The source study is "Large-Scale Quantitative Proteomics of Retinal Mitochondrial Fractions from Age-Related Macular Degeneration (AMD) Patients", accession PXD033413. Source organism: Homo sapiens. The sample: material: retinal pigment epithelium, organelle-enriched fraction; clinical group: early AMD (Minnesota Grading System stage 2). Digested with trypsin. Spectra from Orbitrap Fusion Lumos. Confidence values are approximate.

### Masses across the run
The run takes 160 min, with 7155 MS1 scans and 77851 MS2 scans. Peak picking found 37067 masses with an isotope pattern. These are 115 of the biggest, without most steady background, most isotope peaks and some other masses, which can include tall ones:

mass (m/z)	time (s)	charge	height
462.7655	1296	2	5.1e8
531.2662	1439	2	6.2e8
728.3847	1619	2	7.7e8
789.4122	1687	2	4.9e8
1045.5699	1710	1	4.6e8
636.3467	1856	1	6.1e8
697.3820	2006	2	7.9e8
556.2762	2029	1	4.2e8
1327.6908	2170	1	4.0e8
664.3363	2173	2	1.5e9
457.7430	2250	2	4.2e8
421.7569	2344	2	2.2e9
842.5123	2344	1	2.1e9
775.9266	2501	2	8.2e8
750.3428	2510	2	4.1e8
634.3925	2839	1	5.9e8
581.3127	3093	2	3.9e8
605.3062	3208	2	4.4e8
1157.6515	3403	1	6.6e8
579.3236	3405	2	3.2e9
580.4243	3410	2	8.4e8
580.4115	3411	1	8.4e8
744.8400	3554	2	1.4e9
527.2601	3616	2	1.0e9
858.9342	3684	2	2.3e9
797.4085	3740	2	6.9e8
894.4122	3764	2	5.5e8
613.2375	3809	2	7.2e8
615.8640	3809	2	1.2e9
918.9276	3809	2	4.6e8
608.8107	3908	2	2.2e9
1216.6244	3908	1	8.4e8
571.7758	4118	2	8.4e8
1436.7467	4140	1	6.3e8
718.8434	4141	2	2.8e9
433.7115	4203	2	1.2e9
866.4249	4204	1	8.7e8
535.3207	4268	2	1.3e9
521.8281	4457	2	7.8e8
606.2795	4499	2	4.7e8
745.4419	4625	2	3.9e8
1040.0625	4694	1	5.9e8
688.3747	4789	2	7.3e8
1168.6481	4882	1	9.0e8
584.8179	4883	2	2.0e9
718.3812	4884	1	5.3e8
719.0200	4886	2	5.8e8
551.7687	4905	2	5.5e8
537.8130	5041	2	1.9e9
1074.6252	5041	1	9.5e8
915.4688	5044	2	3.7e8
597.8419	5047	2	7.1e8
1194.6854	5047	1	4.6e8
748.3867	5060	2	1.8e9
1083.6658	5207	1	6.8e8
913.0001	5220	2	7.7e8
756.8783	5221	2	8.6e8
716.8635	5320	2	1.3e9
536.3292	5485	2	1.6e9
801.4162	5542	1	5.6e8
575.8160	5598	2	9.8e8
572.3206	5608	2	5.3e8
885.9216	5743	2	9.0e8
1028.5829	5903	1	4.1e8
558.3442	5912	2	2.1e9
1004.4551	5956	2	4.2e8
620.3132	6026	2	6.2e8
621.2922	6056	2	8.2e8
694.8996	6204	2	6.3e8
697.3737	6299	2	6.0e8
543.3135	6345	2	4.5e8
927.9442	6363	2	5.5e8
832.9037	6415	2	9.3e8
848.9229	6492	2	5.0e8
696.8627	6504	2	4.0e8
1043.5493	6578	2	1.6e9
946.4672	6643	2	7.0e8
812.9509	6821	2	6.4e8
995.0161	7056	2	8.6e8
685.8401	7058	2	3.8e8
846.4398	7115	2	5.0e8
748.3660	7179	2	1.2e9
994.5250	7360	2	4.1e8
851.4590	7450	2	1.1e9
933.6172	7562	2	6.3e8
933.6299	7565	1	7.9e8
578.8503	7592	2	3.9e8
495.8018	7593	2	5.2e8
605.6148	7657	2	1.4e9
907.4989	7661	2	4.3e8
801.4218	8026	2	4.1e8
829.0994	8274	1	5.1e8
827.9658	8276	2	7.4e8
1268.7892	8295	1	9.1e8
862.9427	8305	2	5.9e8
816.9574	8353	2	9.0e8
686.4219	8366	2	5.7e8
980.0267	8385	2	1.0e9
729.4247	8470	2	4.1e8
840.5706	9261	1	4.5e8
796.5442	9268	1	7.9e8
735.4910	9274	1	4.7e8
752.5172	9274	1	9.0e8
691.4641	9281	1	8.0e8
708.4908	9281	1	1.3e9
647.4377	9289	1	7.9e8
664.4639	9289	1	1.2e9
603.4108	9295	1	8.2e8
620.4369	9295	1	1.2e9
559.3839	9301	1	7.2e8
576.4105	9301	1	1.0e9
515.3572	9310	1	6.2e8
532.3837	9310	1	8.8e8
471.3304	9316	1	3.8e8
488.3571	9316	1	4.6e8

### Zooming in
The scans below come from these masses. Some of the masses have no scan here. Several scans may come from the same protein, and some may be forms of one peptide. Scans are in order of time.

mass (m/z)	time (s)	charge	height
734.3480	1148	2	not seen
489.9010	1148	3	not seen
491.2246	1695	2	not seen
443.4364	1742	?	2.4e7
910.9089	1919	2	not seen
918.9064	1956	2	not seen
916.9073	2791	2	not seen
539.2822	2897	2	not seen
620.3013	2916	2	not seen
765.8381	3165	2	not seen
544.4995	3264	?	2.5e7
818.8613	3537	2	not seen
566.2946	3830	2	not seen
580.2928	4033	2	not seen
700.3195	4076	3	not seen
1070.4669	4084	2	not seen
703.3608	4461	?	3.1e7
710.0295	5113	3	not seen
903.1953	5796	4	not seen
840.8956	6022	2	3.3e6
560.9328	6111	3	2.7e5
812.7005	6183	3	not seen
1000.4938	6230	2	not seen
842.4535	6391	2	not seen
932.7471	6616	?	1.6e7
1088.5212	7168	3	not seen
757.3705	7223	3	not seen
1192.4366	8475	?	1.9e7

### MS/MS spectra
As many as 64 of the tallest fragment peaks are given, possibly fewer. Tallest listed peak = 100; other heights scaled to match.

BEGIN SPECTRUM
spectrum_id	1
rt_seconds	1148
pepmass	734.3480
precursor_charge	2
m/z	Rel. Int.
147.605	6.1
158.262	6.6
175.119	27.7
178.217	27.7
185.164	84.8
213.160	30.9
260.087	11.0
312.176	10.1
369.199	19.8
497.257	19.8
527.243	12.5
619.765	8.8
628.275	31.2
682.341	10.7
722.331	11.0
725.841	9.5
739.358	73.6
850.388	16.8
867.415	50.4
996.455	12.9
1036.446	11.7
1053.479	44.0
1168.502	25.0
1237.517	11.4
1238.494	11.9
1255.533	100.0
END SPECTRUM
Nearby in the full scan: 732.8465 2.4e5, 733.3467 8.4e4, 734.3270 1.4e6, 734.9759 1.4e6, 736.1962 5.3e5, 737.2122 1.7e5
Assignment: VISDGEQGGQQGHR
Assignment confidence: high, 99%
Source protein: Solute carrier family 38 member 10 (SLC38A10, Q9HBR0)
Ion assignments: 175.119 is y1 | 312.176 is y2 | 369.199 is y3 | 497.257 is y4 | 682.341 is y6 | 739.358 is y7 | 867.415 is y8 | 996.455 is y9 | 1053.479 is y10 | 527.243 is y10^2+ | 1168.502 is y11 | 1255.533 is y12 | 628.275 is y12^2+ | 213.160 is b2 | 722.331 is y7-17 | 850.388 is y8-17 | 1036.446 is y10-17 | 1237.517 is y12-18 | 619.765 is y12-17^2+ | 185.164 is a2 | 725.841 is precursor-17^2+ | 260.087 is int SDG

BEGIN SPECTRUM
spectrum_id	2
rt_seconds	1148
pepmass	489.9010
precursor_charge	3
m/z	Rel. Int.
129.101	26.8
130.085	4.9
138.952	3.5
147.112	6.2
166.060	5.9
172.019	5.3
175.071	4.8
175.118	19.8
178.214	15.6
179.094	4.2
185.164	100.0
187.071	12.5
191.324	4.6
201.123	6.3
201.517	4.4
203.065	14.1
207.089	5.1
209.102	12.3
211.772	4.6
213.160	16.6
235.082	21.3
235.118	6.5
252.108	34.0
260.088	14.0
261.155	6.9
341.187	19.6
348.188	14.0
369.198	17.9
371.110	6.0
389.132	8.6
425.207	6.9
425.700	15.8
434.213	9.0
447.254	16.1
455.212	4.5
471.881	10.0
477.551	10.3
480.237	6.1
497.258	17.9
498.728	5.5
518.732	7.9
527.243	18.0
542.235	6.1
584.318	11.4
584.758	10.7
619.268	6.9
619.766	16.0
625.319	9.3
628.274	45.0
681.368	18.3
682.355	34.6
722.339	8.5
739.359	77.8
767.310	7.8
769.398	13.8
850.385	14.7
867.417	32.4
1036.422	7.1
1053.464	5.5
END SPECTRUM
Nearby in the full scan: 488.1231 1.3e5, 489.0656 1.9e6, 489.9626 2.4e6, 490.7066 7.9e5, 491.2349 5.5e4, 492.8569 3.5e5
Same neutral mass as scan 1, in a different charge state and at about the same time. The peaks in common include scan 1's b2, y1, y3, y4, y7, y8, y10^2+ and y12^2+.
Assignment: VISDGEQGGQQGHR
Assignment confidence: high, 99%
Source protein: Solute carrier family 38 member 10 (SLC38A10, Q9HBR0)
Ion assignments: 175.118 is y1 | 369.198 is y3 | 497.258 is y4 | 625.319 is y5 | 739.359 is y7 | 867.417 is y8 | 434.213 is y8^2+ | 498.728 is y9^2+ | 527.243 is y10^2+ | 584.758 is y11^2+ | 628.274 is y12^2+ | 213.160 is b2 | 480.237 is y4-17 | 722.339 is y7-17 | 850.385 is y8-17 | 425.700 is y8-17^2+ | 518.732 is y10-17^2+ | 619.268 is y12-18^2+ | 619.766 is y12-17^2+ | 185.164 is a2 | 175.071 is int SD-28 | 187.071 is int GE | 201.123 is int IS | 203.065 is int SD | 260.088 is int SDG | 389.132 is int SDGE

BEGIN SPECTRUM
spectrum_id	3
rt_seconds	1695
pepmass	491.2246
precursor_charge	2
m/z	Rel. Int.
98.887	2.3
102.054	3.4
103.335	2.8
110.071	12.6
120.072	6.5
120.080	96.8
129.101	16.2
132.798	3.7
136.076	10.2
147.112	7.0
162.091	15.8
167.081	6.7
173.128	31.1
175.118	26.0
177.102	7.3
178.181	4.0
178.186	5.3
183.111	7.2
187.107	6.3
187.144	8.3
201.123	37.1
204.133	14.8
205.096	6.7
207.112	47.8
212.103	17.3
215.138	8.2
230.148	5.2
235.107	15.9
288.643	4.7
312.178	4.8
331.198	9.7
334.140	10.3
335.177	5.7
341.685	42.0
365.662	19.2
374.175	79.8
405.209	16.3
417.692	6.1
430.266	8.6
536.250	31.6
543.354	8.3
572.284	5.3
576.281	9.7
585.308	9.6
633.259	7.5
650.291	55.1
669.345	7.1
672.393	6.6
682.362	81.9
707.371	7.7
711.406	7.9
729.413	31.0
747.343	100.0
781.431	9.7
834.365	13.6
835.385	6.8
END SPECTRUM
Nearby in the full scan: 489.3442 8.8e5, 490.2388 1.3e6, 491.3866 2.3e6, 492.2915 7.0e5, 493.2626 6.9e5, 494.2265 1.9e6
Assignment: FSPNMTER
Assignment confidence: high, 99%
Source protein: Phosphatidylinositol 4-kinase alpha (PI4KA, P42356) (or a close relative)
Ion assignments: 175.118 is y1 | 405.209 is y3 | 536.250 is y4 | 650.291 is y5 | 747.343 is y6 | 374.175 is y6^2+ | 834.365 is y7 | 417.692 is y7^2+ | 235.107 is b2 | 633.259 is y5-17 | 365.662 is y6-17^2+ | 207.112 is a2 | 212.103 is int PN | 102.054 is imm(E) | 120.080 is imm(F)

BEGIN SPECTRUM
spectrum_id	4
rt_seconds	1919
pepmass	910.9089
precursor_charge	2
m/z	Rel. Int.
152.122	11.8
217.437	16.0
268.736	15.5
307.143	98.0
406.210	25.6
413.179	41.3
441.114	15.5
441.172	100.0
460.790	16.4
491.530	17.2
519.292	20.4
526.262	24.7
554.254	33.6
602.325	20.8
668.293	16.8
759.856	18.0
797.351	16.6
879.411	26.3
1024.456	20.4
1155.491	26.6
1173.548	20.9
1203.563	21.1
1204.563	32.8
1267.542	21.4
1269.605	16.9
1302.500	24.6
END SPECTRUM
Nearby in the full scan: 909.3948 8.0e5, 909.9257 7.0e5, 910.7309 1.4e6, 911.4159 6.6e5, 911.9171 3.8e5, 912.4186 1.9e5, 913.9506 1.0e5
Assignment: SSEHINEGETAM[+15.9949]LVC[+57.0215]K
Assignment confidence: high, 99%
Source protein: Basigin (BSG, P35613)
Ion assignments: 307.143 is y2 | 406.210 is y3 | 519.292 is y4 | 1267.542 is y11 | 441.172 is b4 | 554.254 is b5 | 668.293 is b6 | 797.351 is b7 | 1155.491 is b11 | 1203.563 is y11-64 | 413.179 is a4 | 526.262 is a5

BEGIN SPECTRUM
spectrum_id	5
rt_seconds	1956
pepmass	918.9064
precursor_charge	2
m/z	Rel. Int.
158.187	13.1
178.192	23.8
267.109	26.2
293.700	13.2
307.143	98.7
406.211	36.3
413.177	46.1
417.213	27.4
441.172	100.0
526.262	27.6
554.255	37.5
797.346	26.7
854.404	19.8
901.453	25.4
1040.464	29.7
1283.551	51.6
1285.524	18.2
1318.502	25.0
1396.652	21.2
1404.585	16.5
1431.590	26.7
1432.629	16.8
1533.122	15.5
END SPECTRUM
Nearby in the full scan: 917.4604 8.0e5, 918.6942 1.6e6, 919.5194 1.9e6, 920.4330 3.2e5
Assignment: SSEHINEGETAM[+31.9898]LVC[+57.0215]K
Assignment confidence: very low, 35%
Source protein: Basigin (BSG, P35613), if the peptide is right
Ion assignments: 307.143 is y2 | 406.211 is y3 | 854.404 is y7 | 1040.464 is y9 | 1283.551 is y11 | 1396.652 is y12 | 441.172 is b4 | 554.255 is b5 | 797.346 is b7 | 1318.502 is b12 | 1431.590 is b13 | 413.177 is a4 | 526.262 is a5 | 267.109 is int EH

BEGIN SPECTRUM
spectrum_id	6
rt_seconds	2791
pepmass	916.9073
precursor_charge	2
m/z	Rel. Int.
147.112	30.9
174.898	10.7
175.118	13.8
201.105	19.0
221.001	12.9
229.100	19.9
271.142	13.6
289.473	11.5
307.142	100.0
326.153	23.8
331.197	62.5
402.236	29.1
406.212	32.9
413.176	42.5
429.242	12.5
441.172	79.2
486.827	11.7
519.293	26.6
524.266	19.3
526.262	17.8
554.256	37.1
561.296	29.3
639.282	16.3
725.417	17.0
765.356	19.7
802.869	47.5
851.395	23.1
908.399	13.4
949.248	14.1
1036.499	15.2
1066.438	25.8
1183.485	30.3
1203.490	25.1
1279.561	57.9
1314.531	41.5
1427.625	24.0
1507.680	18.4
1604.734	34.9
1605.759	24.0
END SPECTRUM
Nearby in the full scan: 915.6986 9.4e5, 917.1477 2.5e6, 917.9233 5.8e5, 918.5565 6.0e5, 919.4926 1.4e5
Compared with scan 4, this peptide measures about 12.00 Da heavier. The peaks in common include scan 4's b4, b5, y2, y3 and y4. Shifted by that mass: scan 4's y11 to 1279.561.
Assignment: SSEHINEGET[+27.9949]AMLVC[+57.0215]K
Assignment confidence: medium, 80%
Source protein: Basigin (BSG, P35613), if the peptide is right
Ion assignments: 147.112 is y1 | 307.142 is y2 | 406.212 is y3 | 519.293 is y4 | 1279.561 is y11 | 765.356 is y13^2+ | 441.172 is b4 | 554.256 is b5 | 1183.485 is b11 | 1314.531 is b12 | 1427.625 is b13 | 413.176 is a4 | 526.262 is a5 | 908.399 is precursor-17^2+

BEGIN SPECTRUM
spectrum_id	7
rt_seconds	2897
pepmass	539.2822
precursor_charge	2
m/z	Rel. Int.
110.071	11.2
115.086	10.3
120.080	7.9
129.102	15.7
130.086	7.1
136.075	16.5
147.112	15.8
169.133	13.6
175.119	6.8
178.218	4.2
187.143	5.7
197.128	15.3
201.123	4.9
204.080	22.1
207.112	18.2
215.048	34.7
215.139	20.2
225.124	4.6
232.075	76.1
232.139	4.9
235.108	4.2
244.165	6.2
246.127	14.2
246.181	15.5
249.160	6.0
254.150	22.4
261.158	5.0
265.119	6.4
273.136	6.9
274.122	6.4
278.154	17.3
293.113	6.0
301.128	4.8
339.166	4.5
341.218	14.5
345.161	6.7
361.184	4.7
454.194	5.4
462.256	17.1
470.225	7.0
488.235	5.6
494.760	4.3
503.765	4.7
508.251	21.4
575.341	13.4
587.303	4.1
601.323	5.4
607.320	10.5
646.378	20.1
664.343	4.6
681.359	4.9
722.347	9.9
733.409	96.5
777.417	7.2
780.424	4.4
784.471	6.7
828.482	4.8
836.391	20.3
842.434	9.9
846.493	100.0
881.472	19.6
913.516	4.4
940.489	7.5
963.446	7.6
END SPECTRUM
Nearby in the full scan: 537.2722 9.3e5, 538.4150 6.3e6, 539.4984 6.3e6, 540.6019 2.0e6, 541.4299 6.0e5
Assignment: AC[+57.0215]LSALSEVK
Assignment confidence: high, 99%
Source protein: Phosphatidylinositol 4-kinase alpha (PI4KA, P42356)
Ion assignments: 147.112 is y1 | 246.181 is y2 | 462.256 is y4 | 575.341 is y5 | 646.378 is y6 | 733.409 is y7 | 846.493 is y8 | 503.765 is y9^2+ | 232.075 is b2 | 345.161 is b3 | 129.102 is y1-18 | 130.086 is y1-17 | 828.482 is y8-18 | 494.760 is y9-18^2+ | 204.080 is a2 | 201.123 is int LS | 246.127 is int C[+57.0215]L-28 | 274.122 is int C[+57.0215]L
Apparently also in the isolation window: EINDVFEGR, 2+, precursor 539.76. Ions: 175.119 is y1 | 232.139 is y2 | 361.184 is y3 | 508.251 is y4 | 607.320 is y5 | 722.347 is y6 | 836.391 is y7

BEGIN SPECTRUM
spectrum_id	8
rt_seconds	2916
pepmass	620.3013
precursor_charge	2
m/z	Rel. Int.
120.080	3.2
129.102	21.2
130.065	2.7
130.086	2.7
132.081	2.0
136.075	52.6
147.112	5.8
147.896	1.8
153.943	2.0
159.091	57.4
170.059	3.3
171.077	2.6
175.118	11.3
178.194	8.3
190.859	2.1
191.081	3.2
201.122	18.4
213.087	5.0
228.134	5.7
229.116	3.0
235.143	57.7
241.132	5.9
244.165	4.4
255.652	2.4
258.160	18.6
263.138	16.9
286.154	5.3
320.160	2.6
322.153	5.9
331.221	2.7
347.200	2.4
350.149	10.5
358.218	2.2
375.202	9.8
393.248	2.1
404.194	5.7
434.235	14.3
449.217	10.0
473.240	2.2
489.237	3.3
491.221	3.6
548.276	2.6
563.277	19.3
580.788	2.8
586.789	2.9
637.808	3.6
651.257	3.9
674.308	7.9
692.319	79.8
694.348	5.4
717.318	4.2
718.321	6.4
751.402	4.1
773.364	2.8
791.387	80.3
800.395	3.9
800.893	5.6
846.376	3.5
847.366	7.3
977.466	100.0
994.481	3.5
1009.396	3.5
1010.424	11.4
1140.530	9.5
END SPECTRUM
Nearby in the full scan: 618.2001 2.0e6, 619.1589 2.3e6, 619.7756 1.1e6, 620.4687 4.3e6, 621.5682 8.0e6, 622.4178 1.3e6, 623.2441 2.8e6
Assignment: VYWVEESTAR
Assignment confidence: high, 99%
Source protein: Phosphatidylinositol 4-kinase alpha (PI4KA, P42356)
Ion assignments: 175.118 is y1 | 347.200 is y3 | 434.235 is y4 | 563.277 is y5 | 692.319 is y6 | 791.387 is y7 | 977.466 is y8 | 489.237 is y8^2+ | 1140.530 is y9 | 263.138 is b2 | 449.217 is b3 | 674.308 is y6-18 | 235.143 is a2 | 201.122 is int VE-28 | 229.116 is int VE | 258.160 is int WV-28 | 286.154 is int WV | 322.153 is int YW-28 | 350.149 is int YW | 136.075 is imm(Y) | 159.091 is imm(W)

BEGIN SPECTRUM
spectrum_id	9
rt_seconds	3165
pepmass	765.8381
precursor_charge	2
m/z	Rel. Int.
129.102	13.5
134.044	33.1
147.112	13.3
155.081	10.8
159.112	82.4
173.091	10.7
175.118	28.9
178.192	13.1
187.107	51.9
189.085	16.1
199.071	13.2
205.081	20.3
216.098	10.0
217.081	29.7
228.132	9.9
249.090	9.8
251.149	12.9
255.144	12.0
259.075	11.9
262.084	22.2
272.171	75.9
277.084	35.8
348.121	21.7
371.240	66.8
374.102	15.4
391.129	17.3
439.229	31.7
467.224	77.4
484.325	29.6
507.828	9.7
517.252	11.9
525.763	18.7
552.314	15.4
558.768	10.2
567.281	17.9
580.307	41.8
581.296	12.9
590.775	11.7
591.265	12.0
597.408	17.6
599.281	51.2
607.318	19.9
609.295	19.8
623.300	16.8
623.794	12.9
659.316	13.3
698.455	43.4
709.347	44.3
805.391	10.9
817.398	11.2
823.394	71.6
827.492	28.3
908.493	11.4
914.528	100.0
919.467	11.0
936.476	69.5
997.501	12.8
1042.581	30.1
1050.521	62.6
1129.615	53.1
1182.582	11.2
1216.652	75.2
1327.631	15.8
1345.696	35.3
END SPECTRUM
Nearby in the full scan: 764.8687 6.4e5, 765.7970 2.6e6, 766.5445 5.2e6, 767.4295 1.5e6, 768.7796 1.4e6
Assignment: SELHIENLNM[+15.9949]EAD
Assignment confidence: high, 99%
Source protein: Basigin (BSG, P35613)
Ion assignments: 134.044 is y1 | 205.081 is y2 | 217.081 is b2 | 467.224 is b4 | 580.307 is b5 | 709.347 is b6 | 823.394 is b7 | 936.476 is b8 | 1050.521 is b9 | 525.763 is b9^2+ | 599.281 is b10^2+ | 199.071 is b2-18 | 517.252 is b9-17^2+ | 189.085 is a2 | 439.229 is a4 | 552.314 is a5 | 348.121 is int M[+15.9949]EA | 391.129 is int NM[+15.9949]E

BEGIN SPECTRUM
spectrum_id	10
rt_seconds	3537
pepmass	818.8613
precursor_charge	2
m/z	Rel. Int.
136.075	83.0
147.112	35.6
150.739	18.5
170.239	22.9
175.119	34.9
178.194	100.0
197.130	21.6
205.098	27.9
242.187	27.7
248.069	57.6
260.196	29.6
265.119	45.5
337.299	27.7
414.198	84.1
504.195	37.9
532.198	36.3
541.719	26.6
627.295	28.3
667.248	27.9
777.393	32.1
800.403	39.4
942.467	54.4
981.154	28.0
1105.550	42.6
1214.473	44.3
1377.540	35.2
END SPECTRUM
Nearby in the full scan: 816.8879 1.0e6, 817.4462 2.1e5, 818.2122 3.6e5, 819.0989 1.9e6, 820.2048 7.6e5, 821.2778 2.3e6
Assignment: SC[+57.0215]FHYGFNSNYLK
Assignment confidence: high, 99%
Source protein: Epoxide hydrolase 1 (EPHX1, P07099)
Ion assignments: 147.112 is y1 | 260.196 is y2 | 942.467 is y8 | 1105.550 is y9 | 248.069 is b2 | 532.198 is b4 | 1214.473 is b10 | 1377.540 is b11 | 242.187 is y2-18 | 541.719 is b9-18^2+ | 205.098 is int GF | 136.075 is imm(Y)

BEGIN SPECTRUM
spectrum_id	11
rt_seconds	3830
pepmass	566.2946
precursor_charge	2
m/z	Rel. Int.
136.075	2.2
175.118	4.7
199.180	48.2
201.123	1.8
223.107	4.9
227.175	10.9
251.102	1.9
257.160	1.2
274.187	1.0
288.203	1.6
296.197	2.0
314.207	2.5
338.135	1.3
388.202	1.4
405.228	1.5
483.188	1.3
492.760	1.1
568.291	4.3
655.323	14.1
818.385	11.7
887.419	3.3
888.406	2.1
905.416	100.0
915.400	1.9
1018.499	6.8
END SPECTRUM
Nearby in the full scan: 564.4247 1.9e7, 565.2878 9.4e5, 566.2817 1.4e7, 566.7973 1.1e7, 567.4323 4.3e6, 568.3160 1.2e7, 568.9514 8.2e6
Assignment: LISYSYMVR
Assignment confidence: high, 99%
Source protein: Epoxide hydrolase 1 (EPHX1, P07099)
Ion assignments: 175.118 is y1 | 274.187 is y2 | 405.228 is y3 | 568.291 is y4 | 655.323 is y5 | 818.385 is y6 | 905.416 is y7 | 1018.499 is y8 | 227.175 is b2 | 314.207 is b3 | 257.160 is y2-17 | 388.202 is y3-17 | 296.197 is b3-18 | 199.180 is a2 | 201.123 is int IS | 223.107 is int SY-28 | 251.102 is int SY | 338.135 is int SYS | 136.075 is imm(Y)

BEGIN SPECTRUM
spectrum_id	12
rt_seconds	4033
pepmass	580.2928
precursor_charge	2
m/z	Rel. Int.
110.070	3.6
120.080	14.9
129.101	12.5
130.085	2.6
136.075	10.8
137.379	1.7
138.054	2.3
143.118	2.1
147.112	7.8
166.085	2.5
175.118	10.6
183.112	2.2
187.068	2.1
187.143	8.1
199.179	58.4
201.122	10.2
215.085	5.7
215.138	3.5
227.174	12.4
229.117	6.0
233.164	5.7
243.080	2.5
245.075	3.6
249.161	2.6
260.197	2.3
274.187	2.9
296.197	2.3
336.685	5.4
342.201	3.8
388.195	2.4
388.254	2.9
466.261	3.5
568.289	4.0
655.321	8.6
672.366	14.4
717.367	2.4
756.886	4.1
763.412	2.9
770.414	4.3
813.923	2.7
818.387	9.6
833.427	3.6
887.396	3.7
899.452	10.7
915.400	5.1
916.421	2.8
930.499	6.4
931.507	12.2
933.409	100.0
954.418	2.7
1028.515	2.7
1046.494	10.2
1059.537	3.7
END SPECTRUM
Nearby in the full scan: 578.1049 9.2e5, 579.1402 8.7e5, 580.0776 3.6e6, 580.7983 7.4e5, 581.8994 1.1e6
Relative to scan 11, this peptide measures about 28.00 Da heavier. Recurring here: that scan's b2, y1, y2, y4, y5 and y6. Moved by the same mass: scan 11's b3 to 342.201, y7 to 933.409, y8 to 1046.494.
Assignment: LIS[+27.9949]YSYMVR
Assignment confidence: fairly high, 90%
Source protein: Epoxide hydrolase 1 (EPHX1, P07099)
Ion assignments: 175.118 is y1 | 274.187 is y2 | 568.289 is y4 | 655.321 is y5 | 818.387 is y6 | 933.409 is y7 | 1046.494 is y8 | 227.174 is b2 | 342.201 is b3 | 388.195 is y3-17 | 915.400 is y7-18 | 199.179 is a2 | 201.122 is int IS[+27.9949]-28 | 229.117 is int IS[+27.9949] | 136.075 is imm(Y)

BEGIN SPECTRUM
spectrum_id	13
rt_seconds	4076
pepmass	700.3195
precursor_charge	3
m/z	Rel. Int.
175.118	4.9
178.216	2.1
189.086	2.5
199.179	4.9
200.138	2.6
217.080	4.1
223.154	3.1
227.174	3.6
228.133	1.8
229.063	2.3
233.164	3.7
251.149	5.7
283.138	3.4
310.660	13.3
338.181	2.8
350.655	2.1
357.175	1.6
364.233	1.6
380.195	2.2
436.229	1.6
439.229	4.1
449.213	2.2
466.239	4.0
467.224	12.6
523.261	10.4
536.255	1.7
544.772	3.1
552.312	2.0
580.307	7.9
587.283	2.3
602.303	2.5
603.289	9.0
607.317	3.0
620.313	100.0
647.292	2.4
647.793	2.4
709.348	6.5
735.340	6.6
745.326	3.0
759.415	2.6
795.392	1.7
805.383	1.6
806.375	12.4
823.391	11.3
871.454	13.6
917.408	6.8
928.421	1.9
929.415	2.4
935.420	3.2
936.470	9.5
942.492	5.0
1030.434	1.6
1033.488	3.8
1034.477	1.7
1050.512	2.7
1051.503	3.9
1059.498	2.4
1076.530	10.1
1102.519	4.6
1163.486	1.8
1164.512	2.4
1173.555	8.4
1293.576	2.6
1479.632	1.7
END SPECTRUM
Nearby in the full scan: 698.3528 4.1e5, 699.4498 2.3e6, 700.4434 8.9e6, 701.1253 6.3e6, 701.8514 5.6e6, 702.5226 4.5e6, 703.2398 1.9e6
Against scan 9, this peptide measures about 568.28 Da heavier. The peaks in common include scan 9's b2, b4, b5, b6, b7 and b8.
Assignment: SELHIENLN[-17.0265]MEADPGQYR
Assignment confidence: medium, 70%
Source protein: Basigin (BSG, P35613), if the peptide is right
Ion assignments: 175.118 is y1 | 338.181 is y2 | 466.239 is y3 | 523.261 is y4 | 620.313 is y5 | 310.660 is y5^2+ | 735.340 is y6 | 806.375 is y7 | 935.420 is y8 | 1163.486 is y10 | 217.080 is b2 | 467.224 is b4 | 580.307 is b5 | 709.348 is b6 | 823.391 is b7 | 936.470 is b8 | 1033.488 is b9 | 1293.576 is b11 | 647.292 is b11^2+ | 1479.632 is b13 | 603.289 is y5-17 | 917.408 is y8-18 | 449.213 is b4-18 | 805.383 is b7-18 | 189.086 is a2 | 439.229 is a4 | 552.312 is a5 | 795.392 is a7 | 200.138 is int NL-28 | 223.154 is int LH-28 | 228.133 is int NL | 229.063 is int N[-17.0265]M | 251.149 is int LH | 283.138 is int PGQ | 357.175 is int IEN | 364.233 is int LHI | 380.195 is int ELH | 647.793 is b11^2+ 13C

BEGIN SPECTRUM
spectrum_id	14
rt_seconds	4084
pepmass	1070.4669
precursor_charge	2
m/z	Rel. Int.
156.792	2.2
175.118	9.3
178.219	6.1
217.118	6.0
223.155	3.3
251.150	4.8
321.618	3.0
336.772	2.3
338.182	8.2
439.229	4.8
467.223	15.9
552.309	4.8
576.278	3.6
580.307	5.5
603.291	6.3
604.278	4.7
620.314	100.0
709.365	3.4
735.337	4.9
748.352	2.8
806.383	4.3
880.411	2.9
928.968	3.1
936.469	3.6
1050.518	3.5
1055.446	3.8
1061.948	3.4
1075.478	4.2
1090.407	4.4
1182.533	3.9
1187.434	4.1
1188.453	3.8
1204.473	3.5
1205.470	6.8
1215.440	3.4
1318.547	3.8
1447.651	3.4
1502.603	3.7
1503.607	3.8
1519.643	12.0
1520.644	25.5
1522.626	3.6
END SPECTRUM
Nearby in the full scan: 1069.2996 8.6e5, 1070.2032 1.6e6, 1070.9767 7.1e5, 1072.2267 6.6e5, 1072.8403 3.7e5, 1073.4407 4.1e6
Relative to scan 9, this peptide measures about 609.26 Da heavier. Shared peaks include scan 9's b4, b5, b8 and b9.
Assignment: SELHIENLNMEADPGQYR plus an aluminium ion in place of three protons (+23.958 Da), site not determined
Assignment confidence: fairly high, 90%
Source protein: Basigin (BSG, P35613)
Ion assignments: 175.118 is y1 | 338.182 is y2 | 620.314 is y5 | 735.337 is y6 | 806.383 is y7 | 1090.407 is y9 | 1204.473 is y10 | 467.223 is b4 | 580.307 is b5 | 709.365 is b6 | 936.469 is b8 | 1050.518 is b9 | 1520.644 is b13 | 603.291 is y5-17 | 1187.434 is y10-17 | 1502.603 is b13-18 | 1503.607 is b13-17 | 439.229 is a4 | 552.309 is a5 | 1061.948 is precursor-17^2+ | 223.155 is int LH-28 | 251.150 is int LH

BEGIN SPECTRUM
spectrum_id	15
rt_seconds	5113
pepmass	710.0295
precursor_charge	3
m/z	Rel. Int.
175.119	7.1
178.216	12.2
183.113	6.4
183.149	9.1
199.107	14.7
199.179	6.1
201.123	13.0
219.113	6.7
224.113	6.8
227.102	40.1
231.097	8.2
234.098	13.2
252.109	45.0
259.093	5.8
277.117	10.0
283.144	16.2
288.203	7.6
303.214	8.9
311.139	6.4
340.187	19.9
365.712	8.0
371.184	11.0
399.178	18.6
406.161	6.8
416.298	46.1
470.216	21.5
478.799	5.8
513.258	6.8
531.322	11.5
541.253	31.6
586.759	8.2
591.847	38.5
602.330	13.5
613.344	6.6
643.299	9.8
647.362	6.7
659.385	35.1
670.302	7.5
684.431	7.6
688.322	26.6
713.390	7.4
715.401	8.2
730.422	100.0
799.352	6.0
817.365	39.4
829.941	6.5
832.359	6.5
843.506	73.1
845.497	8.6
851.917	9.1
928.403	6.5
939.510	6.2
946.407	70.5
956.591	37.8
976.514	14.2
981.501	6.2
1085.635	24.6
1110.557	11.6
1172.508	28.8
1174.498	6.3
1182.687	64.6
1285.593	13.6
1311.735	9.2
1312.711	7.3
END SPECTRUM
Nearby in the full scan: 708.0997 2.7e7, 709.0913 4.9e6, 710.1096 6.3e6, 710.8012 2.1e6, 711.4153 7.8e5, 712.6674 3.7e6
Assignment: GGHFAAFEEPELLAQDIRK
Assignment confidence: high, 99%
Source protein: Epoxide hydrolase 1 (EPHX1, P07099)
Ion assignments: 303.214 is y2 | 416.298 is y3 | 531.322 is y4 | 659.385 is y5 | 730.422 is y6 | 365.712 is y6^2+ | 843.506 is y7 | 956.591 is y8 | 478.799 is y8^2+ | 1085.635 is y9 | 1182.687 is y10 | 591.847 is y10^2+ | 1311.735 is y11 | 829.941 is y14^2+ | 252.109 is b3 | 399.178 is b4 | 470.216 is b5 | 541.253 is b6 | 688.322 is b7 | 817.365 is b8 | 946.407 is b9 | 1172.508 is b11 | 586.759 is b11^2+ | 1285.593 is b12 | 643.299 is b12^2+ | 713.390 is y6-17 | 647.362 is y11-18^2+ | 234.098 is b3-18 | 799.352 is b8-18 | 928.403 is b9-18 | 224.113 is a3 | 371.184 is a4 | 513.258 is a6 | 199.107 is int EP-28 | 219.113 is int FA | 227.102 is int EP | 231.097 is int EE-28 | 259.093 is int EE | 277.117 is int FE | 340.187 is int PEL | 406.161 is int FEE

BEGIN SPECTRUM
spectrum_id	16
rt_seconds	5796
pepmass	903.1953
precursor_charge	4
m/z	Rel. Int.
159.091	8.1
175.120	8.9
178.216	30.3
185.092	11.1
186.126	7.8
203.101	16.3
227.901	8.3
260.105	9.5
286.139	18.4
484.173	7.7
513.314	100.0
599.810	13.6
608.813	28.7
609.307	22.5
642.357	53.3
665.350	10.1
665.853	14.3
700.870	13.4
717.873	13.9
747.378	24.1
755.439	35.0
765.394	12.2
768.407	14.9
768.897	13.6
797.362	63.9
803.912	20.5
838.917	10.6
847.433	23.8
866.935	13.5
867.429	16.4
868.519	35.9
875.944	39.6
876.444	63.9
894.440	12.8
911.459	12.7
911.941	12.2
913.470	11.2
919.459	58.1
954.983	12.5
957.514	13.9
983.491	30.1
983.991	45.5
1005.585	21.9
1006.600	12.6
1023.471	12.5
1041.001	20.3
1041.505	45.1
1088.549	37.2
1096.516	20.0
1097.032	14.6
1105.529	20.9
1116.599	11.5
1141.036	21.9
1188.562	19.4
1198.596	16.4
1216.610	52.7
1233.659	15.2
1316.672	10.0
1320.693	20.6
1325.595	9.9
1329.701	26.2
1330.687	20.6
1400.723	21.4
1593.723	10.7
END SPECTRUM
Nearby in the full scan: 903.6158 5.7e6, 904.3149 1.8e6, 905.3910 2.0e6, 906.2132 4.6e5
Assignment: TTTWTRPIMQLAEDGASGSATNSNNHLIEPQIR
Assignment confidence: high, 99%
Source protein: E3 ubiquitin-protein ligase NEDD4-like (NEDD4L, Q96PU5)
Ion assignments: 175.120 is y1 | 513.314 is y4 | 642.357 is y5 | 755.439 is y6 | 868.519 is y7 | 1005.585 is y8 | 1233.659 is y10 | 1320.693 is y11 | 717.873 is y12^2+ | 768.407 is y13^2+ | 803.912 is y14^2+ | 847.433 is y15^2+ | 875.944 is y16^2+ | 919.459 is y17^2+ | 954.983 is y18^2+ | 983.491 is y19^2+ | 1041.001 is y20^2+ | 1105.529 is y21^2+ | 1141.036 is y22^2+ | 203.101 is b2 | 747.378 is b6 | 957.514 is b8 | 1088.549 is b9 | 1216.610 is b10 | 608.813 is b10^2+ | 1329.701 is b11 | 665.350 is b11^2+ | 1400.723 is b12 | 700.870 is b12^2+ | 765.394 is b13^2+ | 838.917 is y15-17^2+ | 866.935 is y16-18^2+ | 867.429 is y16-17^2+ | 1096.516 is y21-18^2+ | 1188.562 is y23-18^2+ | 185.092 is b2-18 | 286.139 is b3-18 | 1198.596 is b10-18 | 599.810 is b10-18^2+ | 260.105 is int MQ | 159.091 is imm(W) | 665.853 is b11^2+ 13C | 876.444 is y16^2+ 13C | 983.991 is y19^2+ 13C | 1041.505 is y20^2+ 13C

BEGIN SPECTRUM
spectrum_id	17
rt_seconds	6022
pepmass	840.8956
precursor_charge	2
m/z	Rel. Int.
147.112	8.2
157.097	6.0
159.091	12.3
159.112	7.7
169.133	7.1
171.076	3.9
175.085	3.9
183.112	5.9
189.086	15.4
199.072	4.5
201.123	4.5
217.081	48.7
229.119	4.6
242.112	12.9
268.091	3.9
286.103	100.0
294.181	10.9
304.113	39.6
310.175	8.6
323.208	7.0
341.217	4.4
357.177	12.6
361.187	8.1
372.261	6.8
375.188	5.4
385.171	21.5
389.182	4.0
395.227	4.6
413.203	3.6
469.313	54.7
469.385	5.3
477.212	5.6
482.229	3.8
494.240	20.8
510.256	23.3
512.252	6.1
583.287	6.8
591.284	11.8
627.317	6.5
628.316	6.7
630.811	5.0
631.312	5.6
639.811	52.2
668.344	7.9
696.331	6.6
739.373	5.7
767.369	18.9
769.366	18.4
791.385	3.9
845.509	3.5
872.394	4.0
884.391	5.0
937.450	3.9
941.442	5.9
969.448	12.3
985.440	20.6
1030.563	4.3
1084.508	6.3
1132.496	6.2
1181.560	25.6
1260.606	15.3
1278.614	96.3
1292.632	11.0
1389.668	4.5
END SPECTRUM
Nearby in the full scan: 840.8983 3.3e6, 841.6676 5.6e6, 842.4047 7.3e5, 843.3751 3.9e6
Assignment: SESVPPVTDWAW[+15.9949]YK
Assignment confidence: fairly high, 90%
Source protein: Basigin (BSG, P35613)
Ion assignments: 147.112 is y1 | 310.175 is y2 | 512.252 is y3 | 583.287 is y4 | 769.366 is y5 | 884.391 is y6 | 985.440 is y7 | 1084.508 is y8 | 1181.560 is y9 | 591.284 is y9^2+ | 1278.614 is y10 | 639.811 is y10^2+ | 217.081 is b2 | 304.113 is b3 | 494.240 is y3-18 | 1260.606 is y10-18 | 199.072 is b2-18 | 286.103 is b3-18 | 385.171 is b4-18 | 482.229 is b5-18 | 189.086 is a2 | 183.112 is int VT-18 | 201.123 is int VT | 294.181 is int VPP | 395.227 is int PPVT | 413.203 is int ESVP | 510.256 is int PPVTD | 696.331 is int PPVTDW | 159.091 is imm(W)

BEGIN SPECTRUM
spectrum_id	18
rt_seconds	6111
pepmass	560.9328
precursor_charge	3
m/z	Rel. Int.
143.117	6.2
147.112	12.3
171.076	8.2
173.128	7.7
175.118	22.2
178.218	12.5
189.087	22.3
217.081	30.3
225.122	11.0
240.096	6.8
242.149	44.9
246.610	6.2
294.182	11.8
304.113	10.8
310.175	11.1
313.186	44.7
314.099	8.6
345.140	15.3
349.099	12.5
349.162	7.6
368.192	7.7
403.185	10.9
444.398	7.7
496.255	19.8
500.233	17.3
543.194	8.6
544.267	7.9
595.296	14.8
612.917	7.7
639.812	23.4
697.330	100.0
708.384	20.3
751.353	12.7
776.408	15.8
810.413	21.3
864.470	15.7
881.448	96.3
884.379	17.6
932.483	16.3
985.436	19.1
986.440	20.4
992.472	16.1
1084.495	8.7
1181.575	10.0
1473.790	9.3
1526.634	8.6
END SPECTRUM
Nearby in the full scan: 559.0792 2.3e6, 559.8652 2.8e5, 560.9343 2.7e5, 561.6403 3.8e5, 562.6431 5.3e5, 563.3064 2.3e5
Same neutral mass as scan 17, in a different charge state. A modification may sit on another residue here, which would move the fragments between the two sites. Shared peaks include that scan's b3, y1, y2, y6, y7, y8, y9 and y10^2+.
Assignment: SESVPPVTDW[+15.9949]AWYK
Assignment confidence: medium, 70%
Source protein: Basigin (BSG, P35613), if the peptide is right
Ion assignments: 147.112 is y1 | 310.175 is y2 | 496.255 is y3 | 884.379 is y6 | 985.436 is y7 | 1084.495 is y8 | 1181.575 is y9 | 639.812 is y10^2+ | 217.081 is b2 | 304.113 is b3 | 403.185 is b4 | 500.233 is b5 | 189.087 is a2 | 294.182 is int VPP | 986.440 is y7 13C

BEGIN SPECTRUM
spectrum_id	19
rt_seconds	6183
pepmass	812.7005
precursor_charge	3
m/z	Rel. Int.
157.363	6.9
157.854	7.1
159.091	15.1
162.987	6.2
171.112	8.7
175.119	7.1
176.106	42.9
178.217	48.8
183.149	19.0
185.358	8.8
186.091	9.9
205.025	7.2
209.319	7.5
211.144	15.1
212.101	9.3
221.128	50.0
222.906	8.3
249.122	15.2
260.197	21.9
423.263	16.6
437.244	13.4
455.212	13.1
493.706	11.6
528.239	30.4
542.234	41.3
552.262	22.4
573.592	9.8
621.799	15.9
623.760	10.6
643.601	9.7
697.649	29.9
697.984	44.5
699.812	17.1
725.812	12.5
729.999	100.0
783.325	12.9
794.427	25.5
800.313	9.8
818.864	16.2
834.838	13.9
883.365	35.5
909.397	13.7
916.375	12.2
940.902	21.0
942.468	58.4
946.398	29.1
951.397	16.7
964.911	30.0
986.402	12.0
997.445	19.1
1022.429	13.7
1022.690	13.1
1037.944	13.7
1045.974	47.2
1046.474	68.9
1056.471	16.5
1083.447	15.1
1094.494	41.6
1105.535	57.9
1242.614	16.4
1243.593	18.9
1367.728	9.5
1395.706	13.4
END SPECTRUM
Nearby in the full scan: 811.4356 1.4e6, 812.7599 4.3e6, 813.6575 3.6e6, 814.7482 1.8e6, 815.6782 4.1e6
Relative to scan 10, the neutral mass is about 799.37 Da heavier. The peaks in common include that scan's y2, y8 and y9.
Assignment: FTPPLEDSC[+57.0215]FHYGFNSNYLK
Assignment confidence: high, 99%
Source protein: Epoxide hydrolase 1 (EPHX1, P07099)
Ion assignments: 260.197 is y2 | 423.263 is y3 | 942.468 is y8 | 1105.535 is y9 | 621.799 is y10^2+ | 818.864 is y13^2+ | 940.902 is y15^2+ | 997.445 is y16^2+ | 1045.974 is y17^2+ | 697.649 is y17^3+ | 1094.494 is y18^2+ | 729.999 is y18^3+ | 249.122 is b2 | 221.128 is a2 | 437.244 is int PPLE | 455.212 is int PLED | 697.984 is y17^3+ 13C | 1046.474 is y17^2+ 13C

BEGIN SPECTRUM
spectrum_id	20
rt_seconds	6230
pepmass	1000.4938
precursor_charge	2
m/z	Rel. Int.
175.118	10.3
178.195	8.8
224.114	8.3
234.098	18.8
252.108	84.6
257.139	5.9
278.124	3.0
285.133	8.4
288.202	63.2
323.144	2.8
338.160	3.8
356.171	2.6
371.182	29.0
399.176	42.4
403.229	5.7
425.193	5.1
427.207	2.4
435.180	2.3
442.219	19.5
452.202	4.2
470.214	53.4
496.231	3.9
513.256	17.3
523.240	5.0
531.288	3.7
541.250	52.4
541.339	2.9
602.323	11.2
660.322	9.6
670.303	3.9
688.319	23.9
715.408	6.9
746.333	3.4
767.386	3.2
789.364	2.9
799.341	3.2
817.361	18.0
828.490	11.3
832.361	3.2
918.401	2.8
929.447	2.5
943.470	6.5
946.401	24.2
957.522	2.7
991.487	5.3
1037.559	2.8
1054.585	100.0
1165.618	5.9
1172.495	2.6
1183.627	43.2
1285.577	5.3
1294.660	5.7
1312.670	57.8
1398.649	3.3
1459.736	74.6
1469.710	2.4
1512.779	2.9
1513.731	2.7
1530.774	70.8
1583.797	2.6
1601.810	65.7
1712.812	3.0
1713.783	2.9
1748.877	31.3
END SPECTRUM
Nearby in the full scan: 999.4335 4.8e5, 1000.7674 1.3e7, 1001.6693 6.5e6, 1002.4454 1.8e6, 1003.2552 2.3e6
Relative to scan 15, the neutral mass is about 128.09 Da lighter. Shared peaks include scan 15's b4, b5, b6, b7, b8, b9, b11 and b12. Moved by the same mass: that scan's y2 to 175.118 (y1 here), y3 to 288.202 (y2 here), y4 to 403.229 (y3 here), y5 to 531.288 (y4 here), y6 to 602.323 (y5 here).
Assignment: GGHFAAFEEPELLAQDIR
Assignment confidence: high, 99%
Source protein: Epoxide hydrolase 1 (EPHX1, P07099)
Ion assignments: 175.118 is y1 | 288.202 is y2 | 403.229 is y3 | 531.288 is y4 | 602.323 is y5 | 715.408 is y6 | 828.490 is y7 | 1054.585 is y9 | 1183.627 is y10 | 1312.670 is y11 | 1459.736 is y12 | 1530.774 is y13 | 1601.810 is y14 | 1748.877 is y15 | 943.470 is y16^2+ | 252.108 is b3 | 399.176 is b4 | 470.214 is b5 | 541.250 is b6 | 688.319 is b7 | 817.361 is b8 | 946.401 is b9 | 1172.495 is b11 | 1285.577 is b12 | 1469.710 is b14 | 1037.559 is y9-17 | 1165.618 is y10-18 | 1294.660 is y11-18 | 1583.797 is y14-18 | 234.098 is b3-18 | 452.202 is b5-18 | 523.240 is b6-18 | 670.303 is b7-18 | 224.114 is a3 | 371.182 is a4 | 442.219 is a5 | 513.256 is a6 | 660.322 is a7 | 789.364 is a8 | 918.401 is a9 | 991.487 is precursor-18^2+ | 257.139 is int HF-28 | 285.133 is int HF | 356.171 is int HFA | 427.207 is int HFAA

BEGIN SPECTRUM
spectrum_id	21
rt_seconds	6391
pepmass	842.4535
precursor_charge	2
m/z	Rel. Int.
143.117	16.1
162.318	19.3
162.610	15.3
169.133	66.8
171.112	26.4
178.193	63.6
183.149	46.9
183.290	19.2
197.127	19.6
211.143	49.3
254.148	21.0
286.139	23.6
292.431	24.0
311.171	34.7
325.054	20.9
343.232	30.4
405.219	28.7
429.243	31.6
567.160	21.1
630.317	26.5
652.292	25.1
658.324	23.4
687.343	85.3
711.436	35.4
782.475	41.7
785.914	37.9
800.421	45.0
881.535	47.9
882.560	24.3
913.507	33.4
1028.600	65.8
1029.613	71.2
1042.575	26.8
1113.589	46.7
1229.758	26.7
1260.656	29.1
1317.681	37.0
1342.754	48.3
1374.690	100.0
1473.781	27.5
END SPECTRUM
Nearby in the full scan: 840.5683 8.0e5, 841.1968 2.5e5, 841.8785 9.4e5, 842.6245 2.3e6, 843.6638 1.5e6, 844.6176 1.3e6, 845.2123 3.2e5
Assignment: LPVGGFAELIGSNGPQK
Assignment confidence: high, 99%
Source protein: NEDD4-like E3 ubiquitin-protein ligase WWP2 (WWP2, O00308)
Ion assignments: 429.243 is y4 | 630.317 is y6 | 687.343 is y7 | 800.421 is y8 | 913.507 is y9 | 1113.589 is y11 | 1260.656 is y12 | 1317.681 is y13 | 1374.690 is y14 | 1473.781 is y15 | 785.914 is y16^2+ | 211.143 is b2 | 183.149 is a2 | 143.117 is int IG-28 | 169.133 is int PV-28 | 171.112 is int IG | 197.127 is int PV | 254.148 is int PVG | 311.171 is int PVGG

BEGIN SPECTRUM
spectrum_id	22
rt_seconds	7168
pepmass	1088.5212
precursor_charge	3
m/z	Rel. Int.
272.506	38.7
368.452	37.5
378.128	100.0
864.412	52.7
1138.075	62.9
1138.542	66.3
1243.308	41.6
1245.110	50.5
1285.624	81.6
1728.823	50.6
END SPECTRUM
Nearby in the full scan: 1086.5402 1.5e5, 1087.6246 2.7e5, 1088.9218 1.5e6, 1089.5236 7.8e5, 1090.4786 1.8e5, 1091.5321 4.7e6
Assignment: DDFLGQVDVPLSHLPTEDPTM[+15.9949]ERPYTFK
Assignment confidence: low, 60%
Source protein: E3 ubiquitin-protein ligase NEDD4-like (NEDD4L, Q96PU5), if the peptide is right
Ion assignments: 1285.624 is y10 | 864.412 is y14^2+ | 1138.075 is y19^2+ | 1245.110 is y21^2+ | 378.128 is b3

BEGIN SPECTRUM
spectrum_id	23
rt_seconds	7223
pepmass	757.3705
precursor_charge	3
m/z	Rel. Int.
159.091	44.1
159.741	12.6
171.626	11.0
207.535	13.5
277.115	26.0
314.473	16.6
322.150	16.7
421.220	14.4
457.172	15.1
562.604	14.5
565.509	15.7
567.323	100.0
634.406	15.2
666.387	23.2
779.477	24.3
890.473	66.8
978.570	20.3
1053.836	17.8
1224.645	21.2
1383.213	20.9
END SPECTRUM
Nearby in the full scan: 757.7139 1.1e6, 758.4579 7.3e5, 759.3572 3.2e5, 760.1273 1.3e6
Assignment: GGDWGSLIC[+57.0215]TNMAQLVPSHVK
Assignment confidence: low, 60%
Source protein: Epoxide hydrolase 1 (EPHX1, P07099), if the peptide is right
Ion assignments: 567.323 is y5 | 666.387 is y6 | 779.477 is y7 | 978.570 is y9 | 890.473 is y16-18^2+ | 322.150 is int PSH | 421.220 is int VPSH | 159.091 is imm(W)

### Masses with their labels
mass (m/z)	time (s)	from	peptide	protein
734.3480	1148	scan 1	VISDGEQGGQQGHR	SLC38A10
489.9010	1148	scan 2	VISDGEQGGQQGHR	SLC38A10
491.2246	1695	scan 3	FSPNMTER	PI4KA (or a close relative)
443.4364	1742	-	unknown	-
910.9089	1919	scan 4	SSEHINEGETAM[+15.9949]LVC[+57.0215]K	BSG
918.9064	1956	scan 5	SSEHINEGETAM[+31.9898]LVC[+57.0215]K (only a guess)	BSG, if the peptide is right
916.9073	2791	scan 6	SSEHINEGET[+27.9949]AMLVC[+57.0215]K (uncertain)	BSG, if the peptide is right
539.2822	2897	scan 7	AC[+57.0215]LSALSEVK	PI4KA
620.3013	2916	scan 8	VYWVEESTAR	PI4KA
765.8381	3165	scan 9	SELHIENLNM[+15.9949]EAD	BSG
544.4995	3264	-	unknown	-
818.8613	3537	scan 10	SC[+57.0215]FHYGFNSNYLK	EPHX1
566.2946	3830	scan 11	LISYSYMVR	EPHX1
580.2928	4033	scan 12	LIS[+27.9949]YSYMVR	EPHX1
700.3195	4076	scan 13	SELHIENLN[-17.0265]MEADPGQYR (uncertain)	BSG, if the peptide is right
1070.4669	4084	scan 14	SELHIENLNMEADPGQYR plus an aluminium ion in place of three protons (+23.958 Da), site not determined	BSG
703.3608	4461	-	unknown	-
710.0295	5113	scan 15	GGHFAAFEEPELLAQDIRK	EPHX1
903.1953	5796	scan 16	TTTWTRPIMQLAEDGASGSATNSNNHLIEPQIR	NEDD4L
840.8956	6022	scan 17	SESVPPVTDWAW[+15.9949]YK	BSG
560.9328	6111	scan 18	SESVPPVTDW[+15.9949]AWYK (uncertain)	BSG, if the peptide is right
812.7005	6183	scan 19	FTPPLEDSC[+57.0215]FHYGFNSNYLK	EPHX1
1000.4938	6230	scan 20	GGHFAAFEEPELLAQDIR	EPHX1
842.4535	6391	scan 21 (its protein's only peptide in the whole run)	LPVGGFAELIGSNGPQK	WWP2 (rests on one peptide)
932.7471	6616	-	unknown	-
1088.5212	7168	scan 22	DDFLGQVDVPLSHLPTEDPTM[+15.9949]ERPYTFK (uncertain)	NEDD4L, if the peptide is right
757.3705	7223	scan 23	GGDWGSLIC[+57.0215]TNMAQLVPSHVK (uncertain)	EPHX1, if the peptide is right
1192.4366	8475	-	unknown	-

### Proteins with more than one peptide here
- Scans 3, 7 and 8: 3 peptides of Phosphatidylinositol 4-kinase alpha (PI4KA, P42356). These scans cover residues 110-119, 1760-1769 and 2061-2068 of its 2102 residues. 1 of the peptides could also come from a close relative.
- Scans 4, 9, 14 and 17: 4 peptides of Basigin (BSG, P35613). These scans cover residues 228-257 and 283-300 of its 385 residues. Scans 5, 6, 13 and 18 may belong here too.
- Scans 10, 11, 12, 15, 19 and 20: 5 peptides of Epoxide hydrolase 1 (EPHX1, P07099). These scans cover residues 72-91 and 420-447 of its 455 residues. Scan 23 may belong here too.